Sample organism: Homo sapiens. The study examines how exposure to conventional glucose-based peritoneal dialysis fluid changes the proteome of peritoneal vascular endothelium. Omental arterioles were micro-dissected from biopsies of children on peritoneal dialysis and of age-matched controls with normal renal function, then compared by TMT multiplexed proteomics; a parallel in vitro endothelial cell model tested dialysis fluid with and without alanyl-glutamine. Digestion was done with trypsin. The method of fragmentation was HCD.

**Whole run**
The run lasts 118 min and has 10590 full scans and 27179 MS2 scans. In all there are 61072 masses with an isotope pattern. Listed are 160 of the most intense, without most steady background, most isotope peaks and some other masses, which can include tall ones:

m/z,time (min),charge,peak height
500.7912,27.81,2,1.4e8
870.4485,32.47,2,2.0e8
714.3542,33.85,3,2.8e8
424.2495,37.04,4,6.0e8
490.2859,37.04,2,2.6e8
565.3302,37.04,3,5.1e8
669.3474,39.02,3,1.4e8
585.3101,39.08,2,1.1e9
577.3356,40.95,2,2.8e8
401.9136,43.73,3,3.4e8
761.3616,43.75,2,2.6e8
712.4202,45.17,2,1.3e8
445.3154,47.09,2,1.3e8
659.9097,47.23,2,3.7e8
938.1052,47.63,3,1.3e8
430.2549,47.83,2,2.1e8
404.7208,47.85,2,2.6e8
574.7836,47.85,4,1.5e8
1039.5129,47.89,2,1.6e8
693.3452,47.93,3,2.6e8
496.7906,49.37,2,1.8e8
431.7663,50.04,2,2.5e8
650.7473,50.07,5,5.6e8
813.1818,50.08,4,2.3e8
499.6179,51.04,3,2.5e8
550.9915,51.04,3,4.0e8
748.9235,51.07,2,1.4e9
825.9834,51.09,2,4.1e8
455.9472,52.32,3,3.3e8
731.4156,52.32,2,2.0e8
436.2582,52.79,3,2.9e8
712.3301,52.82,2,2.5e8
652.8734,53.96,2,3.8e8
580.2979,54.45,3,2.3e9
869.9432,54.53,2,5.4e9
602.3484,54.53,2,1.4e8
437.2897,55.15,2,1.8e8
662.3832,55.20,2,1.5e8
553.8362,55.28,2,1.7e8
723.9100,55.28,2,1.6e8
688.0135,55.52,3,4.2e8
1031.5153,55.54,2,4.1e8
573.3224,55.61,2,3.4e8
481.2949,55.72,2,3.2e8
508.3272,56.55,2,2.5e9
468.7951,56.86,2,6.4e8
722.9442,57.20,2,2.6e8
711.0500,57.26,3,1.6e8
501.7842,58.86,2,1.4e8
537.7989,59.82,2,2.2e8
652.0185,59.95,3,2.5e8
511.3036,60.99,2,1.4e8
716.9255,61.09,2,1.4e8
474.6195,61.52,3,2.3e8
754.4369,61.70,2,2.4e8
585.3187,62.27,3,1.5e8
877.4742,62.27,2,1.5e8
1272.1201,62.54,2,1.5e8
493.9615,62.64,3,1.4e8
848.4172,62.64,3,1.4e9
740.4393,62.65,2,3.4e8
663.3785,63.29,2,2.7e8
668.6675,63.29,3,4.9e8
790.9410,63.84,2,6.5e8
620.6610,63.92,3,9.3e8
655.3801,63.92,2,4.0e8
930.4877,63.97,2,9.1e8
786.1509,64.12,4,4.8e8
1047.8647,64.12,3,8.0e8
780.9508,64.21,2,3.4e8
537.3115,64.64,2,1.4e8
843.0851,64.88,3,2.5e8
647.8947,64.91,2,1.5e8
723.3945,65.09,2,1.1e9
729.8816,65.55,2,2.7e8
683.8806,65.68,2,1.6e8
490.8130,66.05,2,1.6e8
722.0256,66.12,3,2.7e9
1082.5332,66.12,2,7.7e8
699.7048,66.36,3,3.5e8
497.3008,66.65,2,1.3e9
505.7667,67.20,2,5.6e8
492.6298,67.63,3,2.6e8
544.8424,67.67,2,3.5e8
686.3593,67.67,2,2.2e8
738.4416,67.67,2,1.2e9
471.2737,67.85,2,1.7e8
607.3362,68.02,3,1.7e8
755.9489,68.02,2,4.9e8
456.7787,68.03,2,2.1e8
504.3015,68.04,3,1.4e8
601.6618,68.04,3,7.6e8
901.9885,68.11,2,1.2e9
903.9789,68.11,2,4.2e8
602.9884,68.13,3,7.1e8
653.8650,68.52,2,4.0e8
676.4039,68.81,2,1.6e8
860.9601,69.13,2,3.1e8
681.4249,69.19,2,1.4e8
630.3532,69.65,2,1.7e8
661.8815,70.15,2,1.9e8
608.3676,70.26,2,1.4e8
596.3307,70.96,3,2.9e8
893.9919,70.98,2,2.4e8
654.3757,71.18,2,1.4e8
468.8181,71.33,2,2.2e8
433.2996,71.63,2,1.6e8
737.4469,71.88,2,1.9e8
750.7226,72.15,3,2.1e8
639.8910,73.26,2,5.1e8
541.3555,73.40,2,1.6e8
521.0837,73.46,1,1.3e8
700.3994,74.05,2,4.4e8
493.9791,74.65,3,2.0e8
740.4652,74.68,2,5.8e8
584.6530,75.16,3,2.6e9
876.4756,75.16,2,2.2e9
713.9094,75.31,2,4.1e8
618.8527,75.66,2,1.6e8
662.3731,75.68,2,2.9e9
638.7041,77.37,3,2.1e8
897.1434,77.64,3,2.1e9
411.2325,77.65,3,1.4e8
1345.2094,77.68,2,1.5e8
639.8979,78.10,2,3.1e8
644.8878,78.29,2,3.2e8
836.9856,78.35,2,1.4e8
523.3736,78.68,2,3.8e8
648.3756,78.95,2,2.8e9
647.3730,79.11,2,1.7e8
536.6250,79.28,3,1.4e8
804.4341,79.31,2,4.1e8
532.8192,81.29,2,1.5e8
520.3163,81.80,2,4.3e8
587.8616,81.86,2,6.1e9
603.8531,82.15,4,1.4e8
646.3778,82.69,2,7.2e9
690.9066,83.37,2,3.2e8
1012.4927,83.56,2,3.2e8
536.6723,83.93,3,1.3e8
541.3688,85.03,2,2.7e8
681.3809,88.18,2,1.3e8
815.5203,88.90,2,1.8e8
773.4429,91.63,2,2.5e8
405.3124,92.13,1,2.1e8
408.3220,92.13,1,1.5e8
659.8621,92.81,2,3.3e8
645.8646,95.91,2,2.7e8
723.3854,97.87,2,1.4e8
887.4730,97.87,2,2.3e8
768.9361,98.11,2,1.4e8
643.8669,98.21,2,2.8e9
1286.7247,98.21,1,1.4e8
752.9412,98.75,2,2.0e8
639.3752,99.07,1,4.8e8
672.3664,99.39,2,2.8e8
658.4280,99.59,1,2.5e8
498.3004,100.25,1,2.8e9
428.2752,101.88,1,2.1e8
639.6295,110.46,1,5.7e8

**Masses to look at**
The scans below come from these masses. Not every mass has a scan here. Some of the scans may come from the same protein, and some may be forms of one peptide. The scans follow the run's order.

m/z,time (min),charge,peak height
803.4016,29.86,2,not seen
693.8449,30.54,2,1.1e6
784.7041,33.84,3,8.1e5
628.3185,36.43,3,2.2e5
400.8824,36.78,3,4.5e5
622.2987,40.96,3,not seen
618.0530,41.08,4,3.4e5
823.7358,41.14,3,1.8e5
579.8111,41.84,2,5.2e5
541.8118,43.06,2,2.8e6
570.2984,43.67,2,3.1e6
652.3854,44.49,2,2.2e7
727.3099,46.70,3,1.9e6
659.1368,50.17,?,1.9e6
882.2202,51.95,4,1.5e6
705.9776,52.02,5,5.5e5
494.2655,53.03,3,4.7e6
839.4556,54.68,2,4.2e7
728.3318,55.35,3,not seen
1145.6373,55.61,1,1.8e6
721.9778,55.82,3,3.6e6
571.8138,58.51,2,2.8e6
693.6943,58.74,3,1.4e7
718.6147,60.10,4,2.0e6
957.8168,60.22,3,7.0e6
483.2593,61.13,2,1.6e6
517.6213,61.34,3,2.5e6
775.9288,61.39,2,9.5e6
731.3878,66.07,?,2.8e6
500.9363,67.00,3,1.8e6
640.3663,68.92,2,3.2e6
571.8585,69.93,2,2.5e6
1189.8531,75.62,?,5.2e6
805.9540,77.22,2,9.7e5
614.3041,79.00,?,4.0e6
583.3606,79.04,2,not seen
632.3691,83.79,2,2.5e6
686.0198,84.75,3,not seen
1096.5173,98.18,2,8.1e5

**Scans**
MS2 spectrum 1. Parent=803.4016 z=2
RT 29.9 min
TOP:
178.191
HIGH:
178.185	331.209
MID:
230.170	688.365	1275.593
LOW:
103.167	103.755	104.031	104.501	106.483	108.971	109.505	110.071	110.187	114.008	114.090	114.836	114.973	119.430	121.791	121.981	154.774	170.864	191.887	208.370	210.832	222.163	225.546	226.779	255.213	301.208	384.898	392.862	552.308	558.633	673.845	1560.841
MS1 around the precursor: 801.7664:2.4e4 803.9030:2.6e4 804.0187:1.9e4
Peak assignments:
110.071 → imm(H)
230.170 → intact tag
301.208 → b1
331.209 → y3
552.308 → b4
688.365 → y6
1275.593 → b10
First choice: [TMT6plex]-AGGHHNDLEDVGR (90%)

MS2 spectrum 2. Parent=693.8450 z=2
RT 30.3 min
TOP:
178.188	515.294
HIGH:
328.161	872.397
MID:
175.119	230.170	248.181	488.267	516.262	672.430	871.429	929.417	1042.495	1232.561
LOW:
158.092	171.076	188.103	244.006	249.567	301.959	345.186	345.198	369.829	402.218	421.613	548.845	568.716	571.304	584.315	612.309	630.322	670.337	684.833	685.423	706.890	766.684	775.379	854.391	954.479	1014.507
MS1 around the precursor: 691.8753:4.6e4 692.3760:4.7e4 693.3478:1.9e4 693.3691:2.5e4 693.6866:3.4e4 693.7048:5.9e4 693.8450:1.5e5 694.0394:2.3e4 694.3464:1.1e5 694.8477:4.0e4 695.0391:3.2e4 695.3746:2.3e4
Peak assignments:
158.092 → y1-NH3
171.076 → P[Oxidation]G internal
175.119 → y1
230.170 → intact tag
328.161 → y3-NH3
345.186 → y3
345.198 → b1
402.218 → b2
488.267 → a3
515.294 → y5
516.262 → b3
612.309 → y6-H2O
630.322 → y6
670.337 → b5
684.833 → precursor-H2O 2+
854.391 → b7-H2O
871.429 → y9
872.397 → b7
929.417 → b8
1014.507 → a9
1042.495 → b9
First choice: [TMT6plex]-DGNPGSDGLP[Oxidation]GR (75%)

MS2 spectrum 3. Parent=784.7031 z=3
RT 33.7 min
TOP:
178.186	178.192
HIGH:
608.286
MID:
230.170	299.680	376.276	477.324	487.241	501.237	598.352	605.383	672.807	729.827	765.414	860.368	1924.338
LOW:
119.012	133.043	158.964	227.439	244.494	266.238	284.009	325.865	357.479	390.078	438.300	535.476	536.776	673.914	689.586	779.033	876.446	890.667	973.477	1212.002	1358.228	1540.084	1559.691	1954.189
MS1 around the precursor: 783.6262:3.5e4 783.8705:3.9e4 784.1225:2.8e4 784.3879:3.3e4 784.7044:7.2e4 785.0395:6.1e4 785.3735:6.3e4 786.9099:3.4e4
Peak assignments:
133.043 → imm(C(cam))
230.170 → intact tag
299.680 → b3 2+
376.276 → y1
477.324 → y2
501.237 → b7 2+
598.352 → b3
605.383 → y3
608.286 → b9 2+
672.807 → b10 2+
729.827 → b11 2+
765.414 → y4
779.033 → precursor-NH3 3+
876.446 → y5-H2O
First choice: [TMT6plex]-RPDGEGC[Carbamidomethyl]VDENEC[Carbamidomethyl]QTK[TMT6plex] (99%)

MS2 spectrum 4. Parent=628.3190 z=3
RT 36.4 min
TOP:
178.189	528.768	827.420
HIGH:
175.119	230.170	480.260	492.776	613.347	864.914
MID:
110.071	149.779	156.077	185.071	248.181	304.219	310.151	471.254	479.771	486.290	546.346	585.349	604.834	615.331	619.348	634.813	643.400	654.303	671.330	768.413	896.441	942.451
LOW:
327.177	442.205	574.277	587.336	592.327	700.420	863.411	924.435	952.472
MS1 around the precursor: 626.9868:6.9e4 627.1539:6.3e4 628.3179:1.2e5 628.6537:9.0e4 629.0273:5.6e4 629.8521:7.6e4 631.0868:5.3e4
Peak assignments:
175.119 → y1
230.170 → intact tag
327.177 → P[Oxidation]GR internal
442.205 → P[Oxidation]GRD internal
471.254 → b8 2+
486.290 → b4
528.768 → b9 2+
574.277 → y6
587.336 → a5
615.331 → b5
634.813 → y13 2+
654.303 → y7-NH3
671.330 → y7
827.420 → y9
924.435 → y10-H2O
942.451 → y10
First choice: [TMT6plex]-GAAGEP[Oxidation]GRDGVPGGPGMR (40%)

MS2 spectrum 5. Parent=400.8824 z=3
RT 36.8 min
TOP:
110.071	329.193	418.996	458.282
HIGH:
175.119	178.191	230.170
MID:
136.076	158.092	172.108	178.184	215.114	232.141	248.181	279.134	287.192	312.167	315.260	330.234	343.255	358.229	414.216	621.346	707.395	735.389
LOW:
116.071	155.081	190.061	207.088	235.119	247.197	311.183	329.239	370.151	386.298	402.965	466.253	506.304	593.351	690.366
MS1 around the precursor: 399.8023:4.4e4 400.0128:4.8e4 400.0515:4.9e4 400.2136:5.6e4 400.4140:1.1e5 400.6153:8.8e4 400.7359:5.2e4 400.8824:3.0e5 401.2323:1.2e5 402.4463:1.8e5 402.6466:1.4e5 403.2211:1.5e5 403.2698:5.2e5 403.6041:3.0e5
Peak assignments:
110.071 → imm(H)
136.076 → imm(Y)
155.081 → PG internal
158.092 → y1-NH3
175.119 → y1
215.114 → y2-NH3
230.170 → intact tag
232.141 → y2
235.119 → HP internal
311.183 → y3-H2O
312.167 → y3-NH3
315.260 → a1
329.193 → y3
343.255 → b1
458.282 → b2
466.253 → y4
593.351 → a3
621.346 → b3
707.395 → a4
735.389 → b4
First choice: [TMT6plex]-IDYNHPGR (99%)

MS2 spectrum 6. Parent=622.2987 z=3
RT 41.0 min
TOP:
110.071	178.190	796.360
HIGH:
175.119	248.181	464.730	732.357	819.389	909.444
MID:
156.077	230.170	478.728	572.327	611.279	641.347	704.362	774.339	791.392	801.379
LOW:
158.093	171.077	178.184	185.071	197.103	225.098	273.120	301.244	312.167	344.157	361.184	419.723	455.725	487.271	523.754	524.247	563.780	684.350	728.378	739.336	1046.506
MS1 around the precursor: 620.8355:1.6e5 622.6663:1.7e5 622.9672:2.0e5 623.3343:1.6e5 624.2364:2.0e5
Peak assignments:
110.071 → imm(H)
158.093 → y1-NH3
175.119 → y1
197.103 → SH-CO internal
225.098 → SH internal
230.170 → intact tag
273.120 → y2-NH3
301.244 → a1
344.157 → y3-NH3
361.184 → y3
478.728 → b7 2+
523.754 → y9 2+
524.247 → y4
563.780 → b9 2+
572.327 → b4
611.279 → y5
704.362 → a5
732.357 → b5
739.336 → y6
791.392 → a6
796.360 → y7
801.379 → b6-H2O
819.389 → b6
909.444 → y8
1046.506 → y9
First choice: [TMT6plex]-VEGGC[Carbamidomethyl]SHLGQSYADR (99%)

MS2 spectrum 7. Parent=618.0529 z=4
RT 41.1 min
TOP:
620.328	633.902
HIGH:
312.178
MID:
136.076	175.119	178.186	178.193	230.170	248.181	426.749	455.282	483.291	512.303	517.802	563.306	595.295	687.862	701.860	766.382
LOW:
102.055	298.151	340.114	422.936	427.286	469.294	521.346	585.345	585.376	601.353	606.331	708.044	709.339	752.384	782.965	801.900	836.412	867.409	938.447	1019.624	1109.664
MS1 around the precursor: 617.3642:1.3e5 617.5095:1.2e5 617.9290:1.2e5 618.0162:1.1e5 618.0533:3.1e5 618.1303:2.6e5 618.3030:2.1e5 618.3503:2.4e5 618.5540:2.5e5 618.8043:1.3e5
Peak assignments:
102.055 → imm(E)
136.076 → imm(Y)
175.119 → y1
230.170 → intact tag
298.151 → y5 2+
312.178 → y2
426.749 → b5 2+
483.291 → b6 2+
563.306 → b7 2+
595.295 → y5
620.328 → b8 2+
701.860 → b9 2+
709.339 → y6
766.382 → b10 2+
801.900 → b11 2+
836.412 → b12-H2O 2+
867.409 → y8
938.447 → y9
First choice: [TMT6plex]-RHEVTIC[Carbamidomethyl]NYEASANPADHR (99%)

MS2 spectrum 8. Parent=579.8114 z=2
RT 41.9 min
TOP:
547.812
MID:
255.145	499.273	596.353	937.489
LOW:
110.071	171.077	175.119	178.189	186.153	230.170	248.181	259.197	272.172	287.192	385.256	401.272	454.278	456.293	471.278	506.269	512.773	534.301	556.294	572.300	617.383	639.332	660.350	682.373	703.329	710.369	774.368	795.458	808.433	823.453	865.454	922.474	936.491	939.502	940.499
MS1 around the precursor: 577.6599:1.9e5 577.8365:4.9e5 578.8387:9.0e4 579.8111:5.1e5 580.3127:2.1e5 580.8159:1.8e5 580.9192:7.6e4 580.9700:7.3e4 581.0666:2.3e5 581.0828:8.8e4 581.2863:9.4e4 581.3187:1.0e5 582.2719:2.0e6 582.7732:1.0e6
Peak assignments:
175.119 → y1
230.170 → intact tag
255.145 → y2-NH3
259.197 → a1
272.172 → y2
287.192 → b1
385.256 → y3
456.293 → y4
471.278 → a3
499.273 → b3
547.812 → precursor-CH4SO 2+
556.294 → b4
596.353 → y6-CH4SO
639.332 → b5-CH4SO
660.350 → y6
703.329 → b5
710.369 → b6-CH4SO
774.368 → b6
808.433 → y8-CH4SO
823.453 → b7-CH4SO
First choice: [TMT6plex]-GPDGM[Oxidation]ALPR (99%)

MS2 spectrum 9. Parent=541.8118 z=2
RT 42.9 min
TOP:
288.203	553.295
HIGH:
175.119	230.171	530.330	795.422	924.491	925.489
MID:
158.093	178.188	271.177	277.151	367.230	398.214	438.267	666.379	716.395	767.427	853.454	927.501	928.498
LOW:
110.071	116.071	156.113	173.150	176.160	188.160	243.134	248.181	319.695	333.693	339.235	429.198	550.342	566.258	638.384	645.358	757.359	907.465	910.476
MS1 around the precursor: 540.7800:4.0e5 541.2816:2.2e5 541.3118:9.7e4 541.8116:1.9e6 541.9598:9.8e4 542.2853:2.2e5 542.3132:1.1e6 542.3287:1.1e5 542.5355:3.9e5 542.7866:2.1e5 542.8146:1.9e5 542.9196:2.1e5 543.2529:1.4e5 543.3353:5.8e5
Peak assignments:
110.071 → imm(H)
158.093 → y1-NH3
175.119 → y1
230.171 → intact tag
243.134 → LE internal
271.177 → y2-NH3
288.203 → y2
333.693 → b4 2+
339.235 → a1
367.230 → b1
398.214 → b5 2+
429.198 → ADLE internal
438.267 → b2
530.330 → y4
553.295 → b3
638.384 → a4
645.358 → y5
666.379 → b4
716.395 → y6
767.427 → a5
795.422 → b5
First choice: [TMT6plex]-HADLEIR (99%)

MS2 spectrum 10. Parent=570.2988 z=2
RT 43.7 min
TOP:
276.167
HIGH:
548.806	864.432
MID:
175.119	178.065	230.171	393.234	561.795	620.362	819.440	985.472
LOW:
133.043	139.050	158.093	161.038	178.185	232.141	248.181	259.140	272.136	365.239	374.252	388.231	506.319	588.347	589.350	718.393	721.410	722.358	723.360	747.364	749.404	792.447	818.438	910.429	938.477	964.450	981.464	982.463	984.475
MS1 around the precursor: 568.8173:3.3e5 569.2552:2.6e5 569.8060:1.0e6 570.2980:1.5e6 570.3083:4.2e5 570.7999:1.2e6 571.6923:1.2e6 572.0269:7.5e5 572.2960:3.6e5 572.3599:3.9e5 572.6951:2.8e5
Peak assignments:
158.093 → y1-NH3
175.119 → y1
230.171 → intact tag
259.140 → y2-NH3
276.167 → y2
365.239 → a1
393.234 → b1
506.319 → b2
620.362 → b3
721.410 → a4
747.364 → y6
749.404 → b4
864.432 → b5
First choice: [TMT6plex]-YLNEDTR (99%)

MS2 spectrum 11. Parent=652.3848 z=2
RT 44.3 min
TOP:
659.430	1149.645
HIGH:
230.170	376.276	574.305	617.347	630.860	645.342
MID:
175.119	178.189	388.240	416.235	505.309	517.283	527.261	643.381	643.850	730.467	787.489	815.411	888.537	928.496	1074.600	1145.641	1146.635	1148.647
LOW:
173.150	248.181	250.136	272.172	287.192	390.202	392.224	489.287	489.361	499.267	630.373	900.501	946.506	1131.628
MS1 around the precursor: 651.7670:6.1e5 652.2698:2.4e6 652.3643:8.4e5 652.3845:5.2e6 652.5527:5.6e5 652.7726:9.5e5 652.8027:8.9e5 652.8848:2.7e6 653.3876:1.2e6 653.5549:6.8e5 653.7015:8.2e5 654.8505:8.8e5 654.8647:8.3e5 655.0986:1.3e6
Peak assignments:
230.170 → intact tag
287.192 → b1
376.276 → y1
388.240 → a2
416.235 → b2
489.287 → a3
489.361 → y2
499.267 → b3-H2O
517.283 → b3
574.305 → b4
617.347 → a5
643.381 → precursor-H2O 2+
645.342 → b5
659.430 → y4
730.467 → y5
787.489 → y6
815.411 → b7
888.537 → y7
900.501 → a8
928.496 → b8
First choice: [TMT6plex]-GETGAP[Oxidation]GLK[TMT6plex] (75%)

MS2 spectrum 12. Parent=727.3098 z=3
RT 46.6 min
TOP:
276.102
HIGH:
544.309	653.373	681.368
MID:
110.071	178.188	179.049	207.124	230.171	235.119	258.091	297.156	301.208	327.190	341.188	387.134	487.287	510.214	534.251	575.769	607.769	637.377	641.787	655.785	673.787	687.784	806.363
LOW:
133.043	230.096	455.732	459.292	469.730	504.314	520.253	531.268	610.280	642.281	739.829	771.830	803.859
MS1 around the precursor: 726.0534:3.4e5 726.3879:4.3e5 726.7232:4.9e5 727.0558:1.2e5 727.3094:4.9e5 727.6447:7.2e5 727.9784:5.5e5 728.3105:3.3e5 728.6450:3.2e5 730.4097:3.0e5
Peak assignments:
110.071 → imm(H)
133.043 → imm(C(cam))
179.049 → y1
207.124 → HP-CO internal
230.171 → intact tag
235.119 → HP internal
258.091 → y2-H2O
276.102 → y2
297.156 → PAQ internal
301.208 → b1
341.188 → b4 2+
387.134 → PC[Carbamidomethyl]E internal
459.292 → a2
469.730 → b6 2+
487.287 → b2
510.214 → y4
531.268 → PAQPH internal
534.251 → b7 2+
544.309 → b3
607.769 → b8 2+
653.373 → a4
681.368 → b4
687.784 → b9 2+
771.830 → b11 2+
806.363 → y7
First choice: [TMT6plex]-AWGHPC[Carbamidomethyl]EM[Oxidation]C[Carbamidomethyl]PAQPHPC[Carbamidomethyl] (99%)

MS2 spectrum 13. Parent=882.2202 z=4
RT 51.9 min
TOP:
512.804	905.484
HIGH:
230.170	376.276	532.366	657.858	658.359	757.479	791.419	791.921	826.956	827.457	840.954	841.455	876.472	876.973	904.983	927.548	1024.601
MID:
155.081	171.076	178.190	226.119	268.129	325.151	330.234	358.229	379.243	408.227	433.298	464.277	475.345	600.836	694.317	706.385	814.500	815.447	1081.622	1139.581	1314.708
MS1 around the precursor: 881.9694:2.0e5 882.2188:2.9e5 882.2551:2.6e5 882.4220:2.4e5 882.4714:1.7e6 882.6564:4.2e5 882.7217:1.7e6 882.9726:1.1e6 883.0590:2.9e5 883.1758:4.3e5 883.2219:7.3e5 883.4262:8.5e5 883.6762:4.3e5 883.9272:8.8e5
Peak assignments:
155.081 → GP internal
171.076 → P[Oxidation]G internal
226.119 → PQ internal
230.170 → intact tag
268.129 → GPP[Oxidation] internal
325.151 → GGPP[Oxidation] internal
330.234 → a2
358.229 → b2
376.276 → y1
379.243 → y5 2+
464.277 → y7 2+
475.345 → y2
512.804 → y8 2+
532.366 → y3
600.836 → b8 2+
657.858 → b10 2+
658.359 → b10 2+ 13C
706.385 → b11 2+
757.479 → y5
791.419 → b13 2+
791.921 → b13 2+ 13C
814.500 → y6
840.954 → b14 2+
841.455 → b14 2+ 13C
876.472 → b15 2+
876.973 → b15 2+ 13C
904.983 → b16 2+
905.484 → b16 2+ 13C
927.548 → y7
1024.601 → y8
1081.622 → y9
1314.708 → b10
First choice: [TMT6plex]-GAP[Oxidation]GEK[TMT6plex]GEGGPP[Oxidation]GVAGPP[Oxidation]GGSGPAGPP[Oxidation]GPQGVK[TMT6plex] (65%)

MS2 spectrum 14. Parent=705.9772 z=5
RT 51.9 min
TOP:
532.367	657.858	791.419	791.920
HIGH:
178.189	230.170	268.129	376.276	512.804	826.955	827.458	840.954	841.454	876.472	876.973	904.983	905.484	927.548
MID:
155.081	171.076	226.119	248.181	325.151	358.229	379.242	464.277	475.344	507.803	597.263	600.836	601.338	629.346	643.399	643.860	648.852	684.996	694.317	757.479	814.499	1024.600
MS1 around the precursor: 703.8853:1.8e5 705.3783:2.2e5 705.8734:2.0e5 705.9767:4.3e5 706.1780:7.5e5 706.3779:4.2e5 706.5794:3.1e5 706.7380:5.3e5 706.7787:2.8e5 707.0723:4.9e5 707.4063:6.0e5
Peak assignments:
155.081 → GP internal
171.076 → P[Oxidation]G internal
226.119 → PQ internal
230.170 → intact tag
268.129 → GPP[Oxidation] internal
325.151 → GGPP[Oxidation] internal
358.229 → b2
376.276 → y1
379.242 → y5 2+
464.277 → y7 2+
475.344 → y2
507.803 → b6 2+
512.804 → y8 2+
532.367 → y3
600.836 → b8 2+
601.338 → b8 2+ 13C
629.346 → b9 2+
643.399 → y4-NH3
648.852 → b10-H2O 2+
657.858 → b10 2+
757.479 → y5
791.419 → b13 2+
791.920 → b13 2+ 13C
814.499 → y6
840.954 → b14 2+
841.454 → b14 2+ 13C
876.472 → b15 2+
876.973 → b15 2+ 13C
904.983 → b16 2+
905.484 → b16 2+ 13C
927.548 → y7
1024.600 → y8
First choice: [TMT6plex]-GAP[Oxidation]GEK[TMT6plex]GEGGPP[Oxidation]GVAGPP[Oxidation]GGSGPAGPP[Oxidation]GPQGVK[TMT6plex] (60%)

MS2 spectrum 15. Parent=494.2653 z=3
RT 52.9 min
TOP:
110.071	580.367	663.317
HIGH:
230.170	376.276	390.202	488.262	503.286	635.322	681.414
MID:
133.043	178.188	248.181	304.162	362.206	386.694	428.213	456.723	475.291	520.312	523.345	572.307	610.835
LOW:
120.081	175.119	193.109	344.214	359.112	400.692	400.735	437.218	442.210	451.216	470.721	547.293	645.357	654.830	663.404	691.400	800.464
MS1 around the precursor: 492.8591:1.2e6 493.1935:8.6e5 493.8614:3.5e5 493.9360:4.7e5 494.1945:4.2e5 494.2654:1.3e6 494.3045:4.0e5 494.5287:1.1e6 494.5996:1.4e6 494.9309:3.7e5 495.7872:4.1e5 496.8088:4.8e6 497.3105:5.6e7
Peak assignments:
110.071 → imm(H)
120.081 → imm(F)
133.043 → imm(C(cam))
230.170 → intact tag
362.206 → a1
376.276 → y1
390.202 → b1
400.692 → b4 2+
400.735 → y5-H2O 2+
442.210 → b5-H2O 2+
451.216 → b5 2+
470.721 → b6-H2O 2+
475.291 → a2
488.262 → precursor-H2O 3+
503.286 → b2
523.345 → y2
580.367 → y3
635.322 → a3
663.317 → b3
663.404 → y4-H2O
681.414 → y4
800.464 → y5-H2O
First choice: [TMT6plex]-C[Carbamidomethyl]LC[Carbamidomethyl]HTGFK[TMT6plex] (99%)

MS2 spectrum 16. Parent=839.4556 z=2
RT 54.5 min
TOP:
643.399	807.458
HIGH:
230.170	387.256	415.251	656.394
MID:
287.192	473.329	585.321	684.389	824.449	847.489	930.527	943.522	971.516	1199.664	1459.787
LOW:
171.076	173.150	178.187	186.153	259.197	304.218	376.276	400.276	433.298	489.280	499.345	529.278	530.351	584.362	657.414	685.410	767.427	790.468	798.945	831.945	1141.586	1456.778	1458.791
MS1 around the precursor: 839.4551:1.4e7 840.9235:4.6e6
Peak assignments:
171.076 → P[Oxidation]G internal
230.170 → intact tag
259.197 → a1
287.192 → b1
376.276 → y1
387.256 → a2
415.251 → b2
473.329 → y2
530.351 → y3
585.321 → b4
643.399 → y4
656.394 → a5
684.389 → b5
767.427 → b6-CH4SO
790.468 → y5
807.458 → precursor-CH4SO 2+
824.449 → b7-CH4SO
847.489 → y6
930.527 → y7-CH4SO
971.516 → b8-CH4SO
1141.586 → b10-CH4SO
1199.664 → y10-CH4SO
First choice: [TMT6plex]-GQP[Oxidation]GVM[Oxidation]GFP[Oxidation]GPK[TMT6plex] (75%)

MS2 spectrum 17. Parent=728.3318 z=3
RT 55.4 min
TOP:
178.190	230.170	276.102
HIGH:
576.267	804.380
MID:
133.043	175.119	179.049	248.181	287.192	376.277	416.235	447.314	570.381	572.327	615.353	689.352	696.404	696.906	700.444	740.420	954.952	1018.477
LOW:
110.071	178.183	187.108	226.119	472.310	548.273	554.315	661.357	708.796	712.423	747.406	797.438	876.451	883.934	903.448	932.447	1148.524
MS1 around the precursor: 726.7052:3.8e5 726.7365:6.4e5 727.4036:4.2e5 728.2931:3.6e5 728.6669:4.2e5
Peak assignments:
133.043 → imm(C(cam))
179.049 → y1
230.170 → intact tag
276.102 → y2
287.192 → b1
416.235 → b2
548.273 → a3
576.267 → b3
661.357 → a4
689.352 → b4
747.406 → y4
804.380 → b5
876.451 → y5
903.448 → b6
1018.477 → b7
First choice: [TMT6plex]-GEC[Carbamidomethyl]IDVDEC[Carbamidomethyl]EK[TMT6plex]NPC[Carbamidomethyl] (99%)

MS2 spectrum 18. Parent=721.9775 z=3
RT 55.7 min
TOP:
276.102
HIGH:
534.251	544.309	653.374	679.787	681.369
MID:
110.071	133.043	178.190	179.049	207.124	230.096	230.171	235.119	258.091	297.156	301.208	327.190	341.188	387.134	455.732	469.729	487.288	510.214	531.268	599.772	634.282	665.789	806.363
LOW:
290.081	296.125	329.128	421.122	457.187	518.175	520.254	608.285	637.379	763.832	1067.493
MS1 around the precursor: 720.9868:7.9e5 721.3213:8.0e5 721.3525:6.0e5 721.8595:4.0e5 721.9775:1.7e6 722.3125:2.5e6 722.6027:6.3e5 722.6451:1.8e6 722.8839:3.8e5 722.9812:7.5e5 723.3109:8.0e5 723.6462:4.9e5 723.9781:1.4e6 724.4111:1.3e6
Relative to scan 12, this peptide measures about 16.00 Da lighter. Shared peaks include scan 12's b4, b4 2+, b6 2+, b7 2+, y1, y2, y4 and y7. Moved by the same mass, divided by the ion's charge: scan 12's b8 2+ to 599.772, b9 2+ to 679.787, b11 2+ to 763.832.
Peak assignments:
110.071 → imm(H)
133.043 → imm(C(cam))
179.049 → y1
207.124 → HP-CO internal
230.171 → intact tag
235.119 → HP internal
258.091 → y2-H2O
276.102 → y2
290.081 → C[Carbamidomethyl]E internal
297.156 → PAQ internal
301.208 → b1
329.128 → C[Carbamidomethyl]PA internal
341.188 → b4 2+
387.134 → PC[Carbamidomethyl]E internal
421.122 → C[Carbamidomethyl]EM internal
457.187 → C[Carbamidomethyl]PAQ internal
469.729 → b6 2+
487.288 → b2
510.214 → y4
518.175 → PC[Carbamidomethyl]EM internal
531.268 → PAQPH internal
534.251 → b7 2+
544.309 → b3
599.772 → b8 2+
653.374 → a4
679.787 → b9 2+
681.369 → b4
763.832 → b11 2+
806.363 → y7
1067.493 → b7
First choice: [TMT6plex]-AWGHPC[Carbamidomethyl]EMC[Carbamidomethyl]PAQPHPC[Carbamidomethyl] (99%)

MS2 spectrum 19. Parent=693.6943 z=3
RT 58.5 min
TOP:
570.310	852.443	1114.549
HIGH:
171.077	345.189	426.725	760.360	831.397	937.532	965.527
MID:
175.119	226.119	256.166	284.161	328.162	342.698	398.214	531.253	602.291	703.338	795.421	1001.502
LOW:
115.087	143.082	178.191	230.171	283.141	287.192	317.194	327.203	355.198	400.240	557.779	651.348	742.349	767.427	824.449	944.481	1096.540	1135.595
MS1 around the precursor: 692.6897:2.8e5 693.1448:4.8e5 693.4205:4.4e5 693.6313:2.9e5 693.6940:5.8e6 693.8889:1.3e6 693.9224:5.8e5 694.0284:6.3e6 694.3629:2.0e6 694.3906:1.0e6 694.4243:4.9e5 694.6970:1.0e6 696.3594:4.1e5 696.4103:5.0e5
Peak assignments:
143.082 → P[Oxidation]G-CO internal
171.077 → P[Oxidation]G internal
175.119 → y1
226.119 → PQ internal
230.171 → intact tag
283.141 → GPQ internal
284.161 → GLP[Oxidation] internal
287.192 → b1
328.162 → y3-NH3
345.189 → y3
355.198 → P[Oxidation]GLA internal
400.240 → b2
531.253 → y5
557.779 → y12 2+
570.310 → b4
602.291 → y6
703.338 → y7
742.349 → y8-H2O
760.360 → y8
767.427 → a6
795.421 → b6
824.449 → a7
831.397 → y9
852.443 → b7
937.532 → a8
944.481 → y10
965.527 → b8
1001.502 → y11
1096.540 → y12-H2O
1114.549 → y12
1135.595 → b10
First choice: [TMT6plex]-GP[Oxidation]P[Oxidation]GPQGLP[Oxidation]GLAGTAGEP[Oxidation]GR (75%)

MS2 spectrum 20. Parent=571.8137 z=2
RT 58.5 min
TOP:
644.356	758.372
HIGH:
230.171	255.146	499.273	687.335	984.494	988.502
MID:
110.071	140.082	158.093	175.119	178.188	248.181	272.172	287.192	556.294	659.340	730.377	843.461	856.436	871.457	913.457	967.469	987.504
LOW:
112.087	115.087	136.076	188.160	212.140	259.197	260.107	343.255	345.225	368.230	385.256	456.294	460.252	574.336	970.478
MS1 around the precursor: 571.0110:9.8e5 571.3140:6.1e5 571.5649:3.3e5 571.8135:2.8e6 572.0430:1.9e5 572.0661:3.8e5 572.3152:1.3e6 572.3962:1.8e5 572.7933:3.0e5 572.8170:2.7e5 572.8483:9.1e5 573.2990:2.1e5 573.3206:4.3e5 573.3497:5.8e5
Compared with scan 8, the neutral mass is about 16.00 Da lighter. Recurring here: that scan's b1, b3, b4, y1, y2, y3 and y4. Shifted by that mass: scan 8's b5 to 687.335, b6 to 758.372, y6 to 644.356.
Peak assignments:
112.087 → imm(R-NH3)
158.093 → y1-NH3
175.119 → y1
230.171 → intact tag
255.146 → y2-NH3
259.197 → a1
260.107 → GMA internal
272.172 → y2
287.192 → b1
368.230 → y3-NH3
385.256 → y3
456.294 → y4
499.273 → b3
556.294 → b4
644.356 → y6
659.340 → a5
687.335 → b5
730.377 → a6
758.372 → b6
843.461 → a7
856.436 → y8
871.457 → b7
First choice: [TMT6plex]-GPDGMALPR (99%)

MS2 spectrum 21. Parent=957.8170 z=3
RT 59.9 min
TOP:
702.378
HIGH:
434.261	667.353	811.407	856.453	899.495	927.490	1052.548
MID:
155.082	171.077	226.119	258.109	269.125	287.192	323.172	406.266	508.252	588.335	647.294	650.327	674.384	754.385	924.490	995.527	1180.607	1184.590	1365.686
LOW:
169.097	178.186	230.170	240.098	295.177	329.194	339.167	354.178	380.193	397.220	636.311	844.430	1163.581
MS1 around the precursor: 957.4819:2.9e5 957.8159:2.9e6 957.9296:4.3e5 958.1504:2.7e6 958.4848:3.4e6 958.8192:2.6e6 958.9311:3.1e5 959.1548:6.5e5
Peak assignments:
155.082 → PG internal
169.097 → PA internal
171.077 → P[Oxidation]G internal
226.119 → PGA internal
230.170 → intact tag
240.098 → P[Oxidation]GS-H2O internal
258.109 → P[Oxidation]GS internal
269.125 → PGN internal
287.192 → b1
323.172 → PGPA internal
329.194 → y3
339.167 → PGAP[Oxidation] internal
354.178 → PAGQ internal
380.193 → PGPAG internal
406.266 → a2
434.261 → b2
508.252 → PGPAGQ internal
588.335 → b4
650.327 → y7-NH3
667.353 → y7
674.384 → a5
702.378 → b5
754.385 → y8
811.407 → y9
844.430 → y19 2+
856.453 → b7
899.495 → a8
924.490 → y10
927.490 → b8
995.527 → y11
1052.548 → y12
1163.581 → y13-NH3
1180.607 → y13
1184.590 → b11
1365.686 → y15
First choice: [TMT6plex]-GFPGNPGAP[Oxidation]GSPGPAGQQGAIGSP[Oxidation]GPAGPR (65%)

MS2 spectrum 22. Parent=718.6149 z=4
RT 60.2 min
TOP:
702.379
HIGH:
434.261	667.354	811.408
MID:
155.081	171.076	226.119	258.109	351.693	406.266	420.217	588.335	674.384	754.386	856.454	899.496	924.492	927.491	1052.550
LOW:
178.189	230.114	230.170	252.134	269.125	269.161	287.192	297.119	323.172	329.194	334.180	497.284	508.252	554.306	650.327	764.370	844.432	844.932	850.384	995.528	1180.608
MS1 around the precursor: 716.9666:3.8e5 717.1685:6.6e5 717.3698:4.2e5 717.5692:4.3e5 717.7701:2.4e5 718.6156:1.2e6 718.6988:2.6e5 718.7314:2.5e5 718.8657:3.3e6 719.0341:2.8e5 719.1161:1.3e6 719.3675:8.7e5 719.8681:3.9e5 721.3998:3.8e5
Peak assignments:
155.081 → PG internal
171.076 → P[Oxidation]G internal
226.119 → PGA internal
230.170 → intact tag
252.134 → PGP internal
258.109 → P[Oxidation]GS internal
269.125 → PGN internal
287.192 → b1
323.172 → PGPA internal
329.194 → y3
334.180 → y7 2+
406.266 → a2
434.261 → b2
497.284 → y5
508.252 → PGPAGQ internal
554.306 → y6
588.335 → b4
650.327 → y7-NH3
667.354 → y7
674.384 → a5
702.379 → b5
754.386 → y8
811.408 → y9
844.432 → y19 2+
844.932 → y19 2+ 13C
856.454 → b7
899.496 → a8
924.492 → y10
927.491 → b8
995.528 → y11
1052.550 → y12
1180.608 → y13
First choice: [TMT6plex]-GFPGNPGAP[Oxidation]GSPGPAGQQGAIGSP[Oxidation]GPAGPR (60%); or [TMT6plex]-GFPGNPGAPGSP[Oxidation]GPAGQQGAIGSP[Oxidation]GPAGPR (10%)

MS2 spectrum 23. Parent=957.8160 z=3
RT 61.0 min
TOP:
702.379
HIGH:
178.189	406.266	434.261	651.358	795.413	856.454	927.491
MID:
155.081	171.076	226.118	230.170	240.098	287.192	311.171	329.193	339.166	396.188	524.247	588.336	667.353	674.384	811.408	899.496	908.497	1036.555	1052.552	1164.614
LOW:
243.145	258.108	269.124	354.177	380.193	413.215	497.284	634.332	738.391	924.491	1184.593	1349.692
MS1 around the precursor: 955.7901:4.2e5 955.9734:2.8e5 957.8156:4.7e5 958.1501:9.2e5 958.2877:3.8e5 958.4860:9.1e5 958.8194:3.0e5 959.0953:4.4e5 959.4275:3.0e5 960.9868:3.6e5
Peak assignments:
155.081 → PG internal
171.076 → P[Oxidation]G internal
226.118 → PGA internal
230.170 → intact tag
240.098 → P[Oxidation]GS-H2O internal
258.108 → P[Oxidation]GS internal
269.124 → PGN internal
287.192 → b1
329.193 → y3
339.166 → PGAP[Oxidation] internal
354.177 → PAGQ internal
380.193 → PGPAG internal
396.188 → PGAP[Oxidation]G internal
406.266 → a2
434.261 → b2
497.284 → y5
524.247 → P[Oxidation]GPAGQ internal
588.336 → b4
634.332 → y7-NH3
651.358 → y7
674.384 → a5
702.379 → b5
738.391 → y8
795.413 → y9
856.454 → b7
899.496 → a8
908.497 → y10
927.491 → b8
1036.555 → y12
1164.614 → y13
1184.593 → b11
1349.692 → y15
First choice: [TMT6plex]-GFPGNPGAP[Oxidation]GSP[Oxidation]GPAGQQGAIGSPGPAGPR (65%)

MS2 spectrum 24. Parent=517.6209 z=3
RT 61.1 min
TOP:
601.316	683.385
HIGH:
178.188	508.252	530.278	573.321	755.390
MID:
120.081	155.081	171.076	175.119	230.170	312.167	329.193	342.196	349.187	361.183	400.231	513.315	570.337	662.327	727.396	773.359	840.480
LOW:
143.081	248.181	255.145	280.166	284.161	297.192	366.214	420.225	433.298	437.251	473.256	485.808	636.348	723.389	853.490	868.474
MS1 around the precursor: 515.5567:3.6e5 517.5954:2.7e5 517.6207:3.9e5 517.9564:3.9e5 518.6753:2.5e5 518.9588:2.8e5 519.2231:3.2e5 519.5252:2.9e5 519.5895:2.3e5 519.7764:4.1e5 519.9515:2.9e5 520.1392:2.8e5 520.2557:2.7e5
Peak assignments:
143.081 → P[Oxidation]G-CO internal
155.081 → PG internal
171.076 → P[Oxidation]G internal
175.119 → y1
230.170 → intact tag
255.145 → y2-NH3
284.161 → GLP[Oxidation] internal
312.167 → y3-NH3
329.193 → y3
342.196 → y7 2+
400.231 → y4
473.256 → b3
513.315 → y5
530.278 → b4
570.337 → y6
573.321 → a5
601.316 → b5
683.385 → y7
727.396 → a7
755.390 → b7
840.480 → a8
853.490 → y9
868.474 → b8
First choice: [TMT6plex]-GEGGAPGLP[Oxidation]GIAGPR (90%)

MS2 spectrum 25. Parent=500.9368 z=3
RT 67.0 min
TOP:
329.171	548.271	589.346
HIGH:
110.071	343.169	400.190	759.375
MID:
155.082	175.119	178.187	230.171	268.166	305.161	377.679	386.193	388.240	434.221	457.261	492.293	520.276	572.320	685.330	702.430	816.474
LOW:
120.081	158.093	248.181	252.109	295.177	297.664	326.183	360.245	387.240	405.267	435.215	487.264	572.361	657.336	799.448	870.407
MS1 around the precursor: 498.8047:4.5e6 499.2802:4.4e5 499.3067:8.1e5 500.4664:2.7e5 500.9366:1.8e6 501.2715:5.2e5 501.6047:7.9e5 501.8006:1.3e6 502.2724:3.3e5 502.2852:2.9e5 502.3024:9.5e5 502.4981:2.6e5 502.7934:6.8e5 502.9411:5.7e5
Peak assignments:
110.071 → imm(H)
120.081 → imm(F)
155.082 → PG internal
158.093 → y1-NH3
175.119 → y1
230.171 → intact tag
252.109 → HN internal
268.166 → LPG internal
295.177 → y5 2+
305.161 → y2-NH3
343.169 → b4 2+
360.245 → a2
388.240 → b2
400.190 → b5 2+
492.293 → y4
520.276 → a3
548.271 → b3
572.320 → y5-NH3
589.346 → y5
657.336 → a4
685.330 → b4
702.430 → y6
799.448 → y7-NH3
816.474 → y7
First choice: [TMT6plex]-GTC[Carbamidomethyl]HNLPGLFR (99%)

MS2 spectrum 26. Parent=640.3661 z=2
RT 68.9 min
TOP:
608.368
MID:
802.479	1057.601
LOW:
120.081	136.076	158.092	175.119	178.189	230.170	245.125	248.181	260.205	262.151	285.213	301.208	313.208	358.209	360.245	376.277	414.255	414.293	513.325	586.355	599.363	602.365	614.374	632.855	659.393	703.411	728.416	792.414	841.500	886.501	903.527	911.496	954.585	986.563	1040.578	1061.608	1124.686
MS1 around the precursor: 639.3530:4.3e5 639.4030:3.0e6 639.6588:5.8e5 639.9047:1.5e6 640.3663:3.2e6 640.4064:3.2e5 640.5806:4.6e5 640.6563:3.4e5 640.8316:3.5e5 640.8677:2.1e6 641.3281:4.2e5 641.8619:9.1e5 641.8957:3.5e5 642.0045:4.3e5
Peak assignments:
158.092 → y1-NH3
175.119 → y1
230.170 → intact tag
245.125 → y2-NH3
262.151 → y2
358.209 → y3-NH3
414.255 → b2-CH4SO
513.325 → b3-CH4SO
602.365 → y5
608.368 → precursor-CH4SO 2+
614.374 → b4-CH4SO
703.411 → y6
728.416 → b5-CH4SO
792.414 → b5
802.479 → y7
841.500 → b6-CH4SO
886.501 → y8-NH3
903.527 → y8
954.585 → b7-CH4SO
First choice: [TMT6plex]-M[Oxidation]TVTNLLSR (99%)

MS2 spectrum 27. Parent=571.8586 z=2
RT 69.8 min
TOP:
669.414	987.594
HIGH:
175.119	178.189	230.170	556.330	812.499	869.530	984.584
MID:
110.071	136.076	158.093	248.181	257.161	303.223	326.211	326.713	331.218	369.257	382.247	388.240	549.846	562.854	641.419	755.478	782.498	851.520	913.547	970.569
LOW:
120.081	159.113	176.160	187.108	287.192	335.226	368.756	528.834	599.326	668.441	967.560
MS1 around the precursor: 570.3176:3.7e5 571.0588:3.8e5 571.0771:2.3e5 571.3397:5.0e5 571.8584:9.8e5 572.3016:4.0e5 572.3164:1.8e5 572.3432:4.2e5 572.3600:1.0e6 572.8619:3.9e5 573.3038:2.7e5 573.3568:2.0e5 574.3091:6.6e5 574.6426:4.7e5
Peak assignments:
158.093 → y1-NH3
159.113 → SV-CO internal
175.119 → y1
187.108 → SV internal
230.170 → intact tag
257.161 → y2-NH3
303.223 → a1
331.218 → b1
388.240 → b2
556.330 → b4
562.854 → precursor-H2O 2+
641.419 → a5
669.414 → b5
755.478 → y7
782.498 → b6
812.499 → y8
851.520 → b7-H2O
869.530 → b7
First choice: [TMT6plex]-TGPALLSVR (99%)

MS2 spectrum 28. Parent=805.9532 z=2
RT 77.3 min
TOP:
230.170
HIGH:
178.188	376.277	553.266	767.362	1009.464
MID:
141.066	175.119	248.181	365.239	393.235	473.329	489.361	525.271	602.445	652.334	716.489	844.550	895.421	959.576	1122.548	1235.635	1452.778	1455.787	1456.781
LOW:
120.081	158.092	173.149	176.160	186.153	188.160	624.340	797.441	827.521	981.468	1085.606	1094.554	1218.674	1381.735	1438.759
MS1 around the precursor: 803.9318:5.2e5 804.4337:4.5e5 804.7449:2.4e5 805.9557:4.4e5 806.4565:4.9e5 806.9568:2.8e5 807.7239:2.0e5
Peak assignments:
230.170 → intact tag
365.239 → a1
376.277 → y1
393.235 → b1
489.361 → y2
525.271 → a2
553.266 → b2
602.445 → y3
624.340 → a3
652.334 → b3
716.489 → y4
767.362 → b4
797.441 → precursor-NH3 2+
827.521 → y5-NH3
844.550 → y5
895.421 → b5
959.576 → y6
981.468 → a6
1009.464 → b6
1094.554 → a7
1122.548 → b7
1218.674 → y8
1235.635 → b8
First choice: [TMT6plex]-YC[Carbamidomethyl]VDQNLLK[TMT6plex] (99%)

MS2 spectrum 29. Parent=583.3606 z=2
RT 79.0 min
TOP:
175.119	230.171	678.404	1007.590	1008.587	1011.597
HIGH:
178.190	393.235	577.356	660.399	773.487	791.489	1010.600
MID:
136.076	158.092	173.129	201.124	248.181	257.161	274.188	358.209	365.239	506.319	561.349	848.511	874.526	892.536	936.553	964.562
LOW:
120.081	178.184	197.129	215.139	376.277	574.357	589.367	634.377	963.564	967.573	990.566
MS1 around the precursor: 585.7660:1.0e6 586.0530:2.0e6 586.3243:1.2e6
Peak assignments:
136.076 → imm(Y)
158.092 → y1-NH3
173.129 → TV-CO internal
175.119 → y1
197.129 → TL-H2O internal
201.124 → TV internal
215.139 → TL internal
230.171 → intact tag
257.161 → y2-NH3
274.188 → y2
358.209 → y3-NH3
365.239 → a1
393.235 → b1
506.319 → b2
574.357 → precursor-H2O 2+
577.356 → b3
589.367 → y5
660.399 → y6
678.404 → b4
773.487 → y7
791.489 → b5
874.526 → b6-H2O
892.536 → b6
First choice: [TMT6plex]-YLATLTVR (99%)

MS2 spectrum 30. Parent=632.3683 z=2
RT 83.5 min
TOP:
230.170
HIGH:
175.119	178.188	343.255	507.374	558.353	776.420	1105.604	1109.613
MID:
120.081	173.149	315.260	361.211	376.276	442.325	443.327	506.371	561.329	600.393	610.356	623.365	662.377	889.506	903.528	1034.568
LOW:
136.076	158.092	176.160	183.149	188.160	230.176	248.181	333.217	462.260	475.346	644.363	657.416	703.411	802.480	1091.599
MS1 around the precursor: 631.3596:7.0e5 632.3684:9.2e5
Against scan 26, this peptide measures about 16.00 Da lighter. Shared peaks include scan 26's y1, y6, y7 and y8. Moved by the same mass: that scan's b5 to 776.420.
Peak assignments:
158.092 → y1-NH3
175.119 → y1
230.170 → intact tag
333.217 → a1
361.211 → b1
462.260 → b2
561.329 → b3
623.365 → precursor-H2O 2+
644.363 → b4-H2O
662.377 → b4
703.411 → y6
776.420 → b5
802.480 → y7
889.506 → b6
903.528 → y8
First choice: [TMT6plex]-MTVTNLLSR (99%)

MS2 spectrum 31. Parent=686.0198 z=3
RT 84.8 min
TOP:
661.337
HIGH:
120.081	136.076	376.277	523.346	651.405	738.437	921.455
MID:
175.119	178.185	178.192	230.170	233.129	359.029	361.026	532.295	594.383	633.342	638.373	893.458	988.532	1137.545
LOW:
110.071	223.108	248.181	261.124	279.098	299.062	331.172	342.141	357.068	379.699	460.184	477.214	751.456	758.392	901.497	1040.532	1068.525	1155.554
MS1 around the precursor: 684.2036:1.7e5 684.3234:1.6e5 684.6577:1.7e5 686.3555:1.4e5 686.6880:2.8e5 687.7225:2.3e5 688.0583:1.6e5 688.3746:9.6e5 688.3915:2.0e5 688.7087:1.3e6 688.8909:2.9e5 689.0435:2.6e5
Peak assignments:
120.081 → imm(F)
136.076 → imm(Y)
230.170 → intact tag
233.129 → PY-CO internal
261.124 → PY internal
376.277 → y1
523.346 → y2
532.295 → b3
594.383 → y3
633.342 → a4
651.405 → y4
661.337 → b4
738.437 → y5
758.392 → b5
893.458 → a6
901.497 → y6
921.455 → b6
988.532 → y7
1040.532 → a7
1068.525 → b7
1137.545 → b8-H2O
1155.554 → b8
First choice: [TMT6plex]-SSQEPYFSYSGAFK[TMT6plex] (99%)

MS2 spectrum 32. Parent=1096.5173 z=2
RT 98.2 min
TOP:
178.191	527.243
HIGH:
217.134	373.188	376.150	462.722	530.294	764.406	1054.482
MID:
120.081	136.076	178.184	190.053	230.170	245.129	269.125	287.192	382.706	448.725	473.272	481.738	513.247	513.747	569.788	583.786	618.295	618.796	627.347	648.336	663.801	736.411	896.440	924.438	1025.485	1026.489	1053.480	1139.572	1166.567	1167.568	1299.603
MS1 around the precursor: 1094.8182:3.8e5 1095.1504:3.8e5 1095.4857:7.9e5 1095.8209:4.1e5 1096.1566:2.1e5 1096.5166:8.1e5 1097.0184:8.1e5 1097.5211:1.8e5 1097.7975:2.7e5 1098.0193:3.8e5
Peak assignments:
120.081 → imm(F)
230.170 → intact tag
287.192 → b1
373.188 → PFQ internal
473.272 → b2
530.294 → b3
583.786 → b8 2+
627.347 → b4
663.801 → b9 2+
736.411 → a5
764.406 → b5
896.440 → a6
924.438 → b6
1025.485 → a7
1026.489 → a7 13C
1053.480 → b7
1054.482 → b7 13C
1166.567 → b8
1167.568 → b8 13C
First choice: [TMT6plex]-GWGPHC[Carbamidomethyl]EIC[Carbamidomethyl]PFQGTVAF (99%)

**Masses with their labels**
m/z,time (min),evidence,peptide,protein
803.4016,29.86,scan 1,[TMT6plex]-AGGHHNDLEDVGR,AARS2
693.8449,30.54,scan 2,[TMT6plex]-DGNPGSDGLP[Oxidation]GR (uncertain),"COL3A1, if the peptide is right"
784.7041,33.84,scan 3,[TMT6plex]-RPDGEGC[Carbamidomethyl]VDENEC[Carbamidomethyl]QTK[TMT6plex],FBN1
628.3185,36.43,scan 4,[TMT6plex]-GAAGEP[Oxidation]GRDGVPGGPGMR (only a guess),"COL3A1, if the peptide is right"
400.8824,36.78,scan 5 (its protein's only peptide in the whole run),[TMT6plex]-IDYNHPGR,CLMP (rests on one peptide)
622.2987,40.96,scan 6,[TMT6plex]-VEGGC[Carbamidomethyl]SHLGQSYADR,COL3A1
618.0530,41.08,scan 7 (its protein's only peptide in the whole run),[TMT6plex]-RHEVTIC[Carbamidomethyl]NYEASANPADHR,PITHD1 (rests on one peptide)
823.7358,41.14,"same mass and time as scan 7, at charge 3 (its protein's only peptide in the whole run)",[TMT6plex]-RHEVTIC[Carbamidomethyl]NYEASANPADHR,PITHD1 (rests on one peptide)
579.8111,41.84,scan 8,[TMT6plex]-GPDGM[Oxidation]ALPR,MVP
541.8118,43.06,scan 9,[TMT6plex]-HADLEIR,MVP
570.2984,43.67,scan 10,[TMT6plex]-YLNEDTR,FBN1
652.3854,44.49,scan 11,[TMT6plex]-GETGAP[Oxidation]GLK[TMT6plex] (uncertain),"COL3A1, if the peptide is right"
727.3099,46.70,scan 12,[TMT6plex]-AWGHPC[Carbamidomethyl]EM[Oxidation]C[Carbamidomethyl]PAQPHPC[Carbamidomethyl],FBN1
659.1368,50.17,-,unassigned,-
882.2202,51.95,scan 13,[TMT6plex]-GAP[Oxidation]GEK[TMT6plex]GEGGPP[Oxidation]GVAGPP[Oxidation]GGSGPAGPP[Oxidation]GPQGVK[TMT6plex] (uncertain),"COL3A1, if the peptide is right"
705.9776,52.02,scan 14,[TMT6plex]-GAP[Oxidation]GEK[TMT6plex]GEGGPP[Oxidation]GVAGPP[Oxidation]GGSGPAGPP[Oxidation]GPQGVK[TMT6plex] (uncertain),"COL3A1, if the peptide is right"
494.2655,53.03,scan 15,[TMT6plex]-C[Carbamidomethyl]LC[Carbamidomethyl]HTGFK[TMT6plex],FBN1
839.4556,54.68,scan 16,[TMT6plex]-GQP[Oxidation]GVM[Oxidation]GFP[Oxidation]GPK[TMT6plex] (uncertain),"COL3A1 (or a close relative), if the peptide is right"
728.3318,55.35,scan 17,[TMT6plex]-GEC[Carbamidomethyl]IDVDEC[Carbamidomethyl]EK[TMT6plex]NPC[Carbamidomethyl],FBN1
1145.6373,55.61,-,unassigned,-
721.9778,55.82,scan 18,[TMT6plex]-AWGHPC[Carbamidomethyl]EMC[Carbamidomethyl]PAQPHPC[Carbamidomethyl],FBN1
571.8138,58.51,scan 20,[TMT6plex]-GPDGMALPR,MVP
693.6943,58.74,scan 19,[TMT6plex]-GP[Oxidation]P[Oxidation]GPQGLP[Oxidation]GLAGTAGEP[Oxidation]GR (uncertain),"COL3A1, if the peptide is right"
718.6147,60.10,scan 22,[TMT6plex]-GFPGNPGAP[Oxidation]GSPGPAGQQGAIGSP[Oxidation]GPAGPR (uncertain),"COL3A1, if the peptide is right"
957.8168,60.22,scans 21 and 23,[TMT6plex]-GFPGNPGAP[Oxidation]GSP[Oxidation]GPAGQQGAIGSPGPAGPR (uncertain),"COL3A1, if the peptide is right"
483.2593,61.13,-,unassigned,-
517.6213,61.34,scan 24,[TMT6plex]-GEGGAPGLP[Oxidation]GIAGPR,COL3A1
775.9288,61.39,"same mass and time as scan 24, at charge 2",[TMT6plex]-GEGGAPGLP[Oxidation]GIAGPR,COL3A1
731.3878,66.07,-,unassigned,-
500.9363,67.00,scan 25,[TMT6plex]-GTC[Carbamidomethyl]HNLPGLFR,FBN1
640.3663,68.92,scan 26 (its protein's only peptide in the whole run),[TMT6plex]-M[Oxidation]TVTNLLSR,LMOD1 (rests on one peptide)
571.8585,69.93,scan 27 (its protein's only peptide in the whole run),[TMT6plex]-TGPALLSVR,GCSH (rests on one peptide)
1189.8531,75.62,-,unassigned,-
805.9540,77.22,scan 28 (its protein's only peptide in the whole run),[TMT6plex]-YC[Carbamidomethyl]VDQNLLK[TMT6plex],THOP1 (rests on one peptide)
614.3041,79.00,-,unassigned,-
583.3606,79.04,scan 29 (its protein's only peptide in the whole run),[TMT6plex]-YLATLTVR,IL6ST (rests on one peptide)
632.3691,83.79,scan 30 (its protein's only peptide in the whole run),[TMT6plex]-MTVTNLLSR,LMOD1 (rests on one peptide)
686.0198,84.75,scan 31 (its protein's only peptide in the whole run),[TMT6plex]-SSQEPYFSYSGAFK[TMT6plex],LTF (rests on one peptide)
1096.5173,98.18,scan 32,[TMT6plex]-GWGPHC[Carbamidomethyl]EIC[Carbamidomethyl]PFQGTVAF,FBN1

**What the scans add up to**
- Scans 3, 10, 12, 15, 17, 18, 25 and 32: 7 peptides of Fibrillin-1 (FBN1, P35555). These scans cover residues 216-231, 486-499, 1459-1469, 1638-1644, 1874-1881, 2283-2298 and 2370-2386 of its 2871 residues.
- Scans 6 and 24: 2 peptides of Collagen alpha-1(III) chain (COL3A1, P02461). These scans cover residues 28-42 and 780-794 of its 1466 residues. Scans 2, 4, 11, 13, 14, 16, 19, 21, 22 and 23 may belong here too.
- Scans 8, 9 and 20: 2 peptides of Major vault protein (MVP, Q14764). These scans cover residues 85-91 and 613-621 of its 893 residues.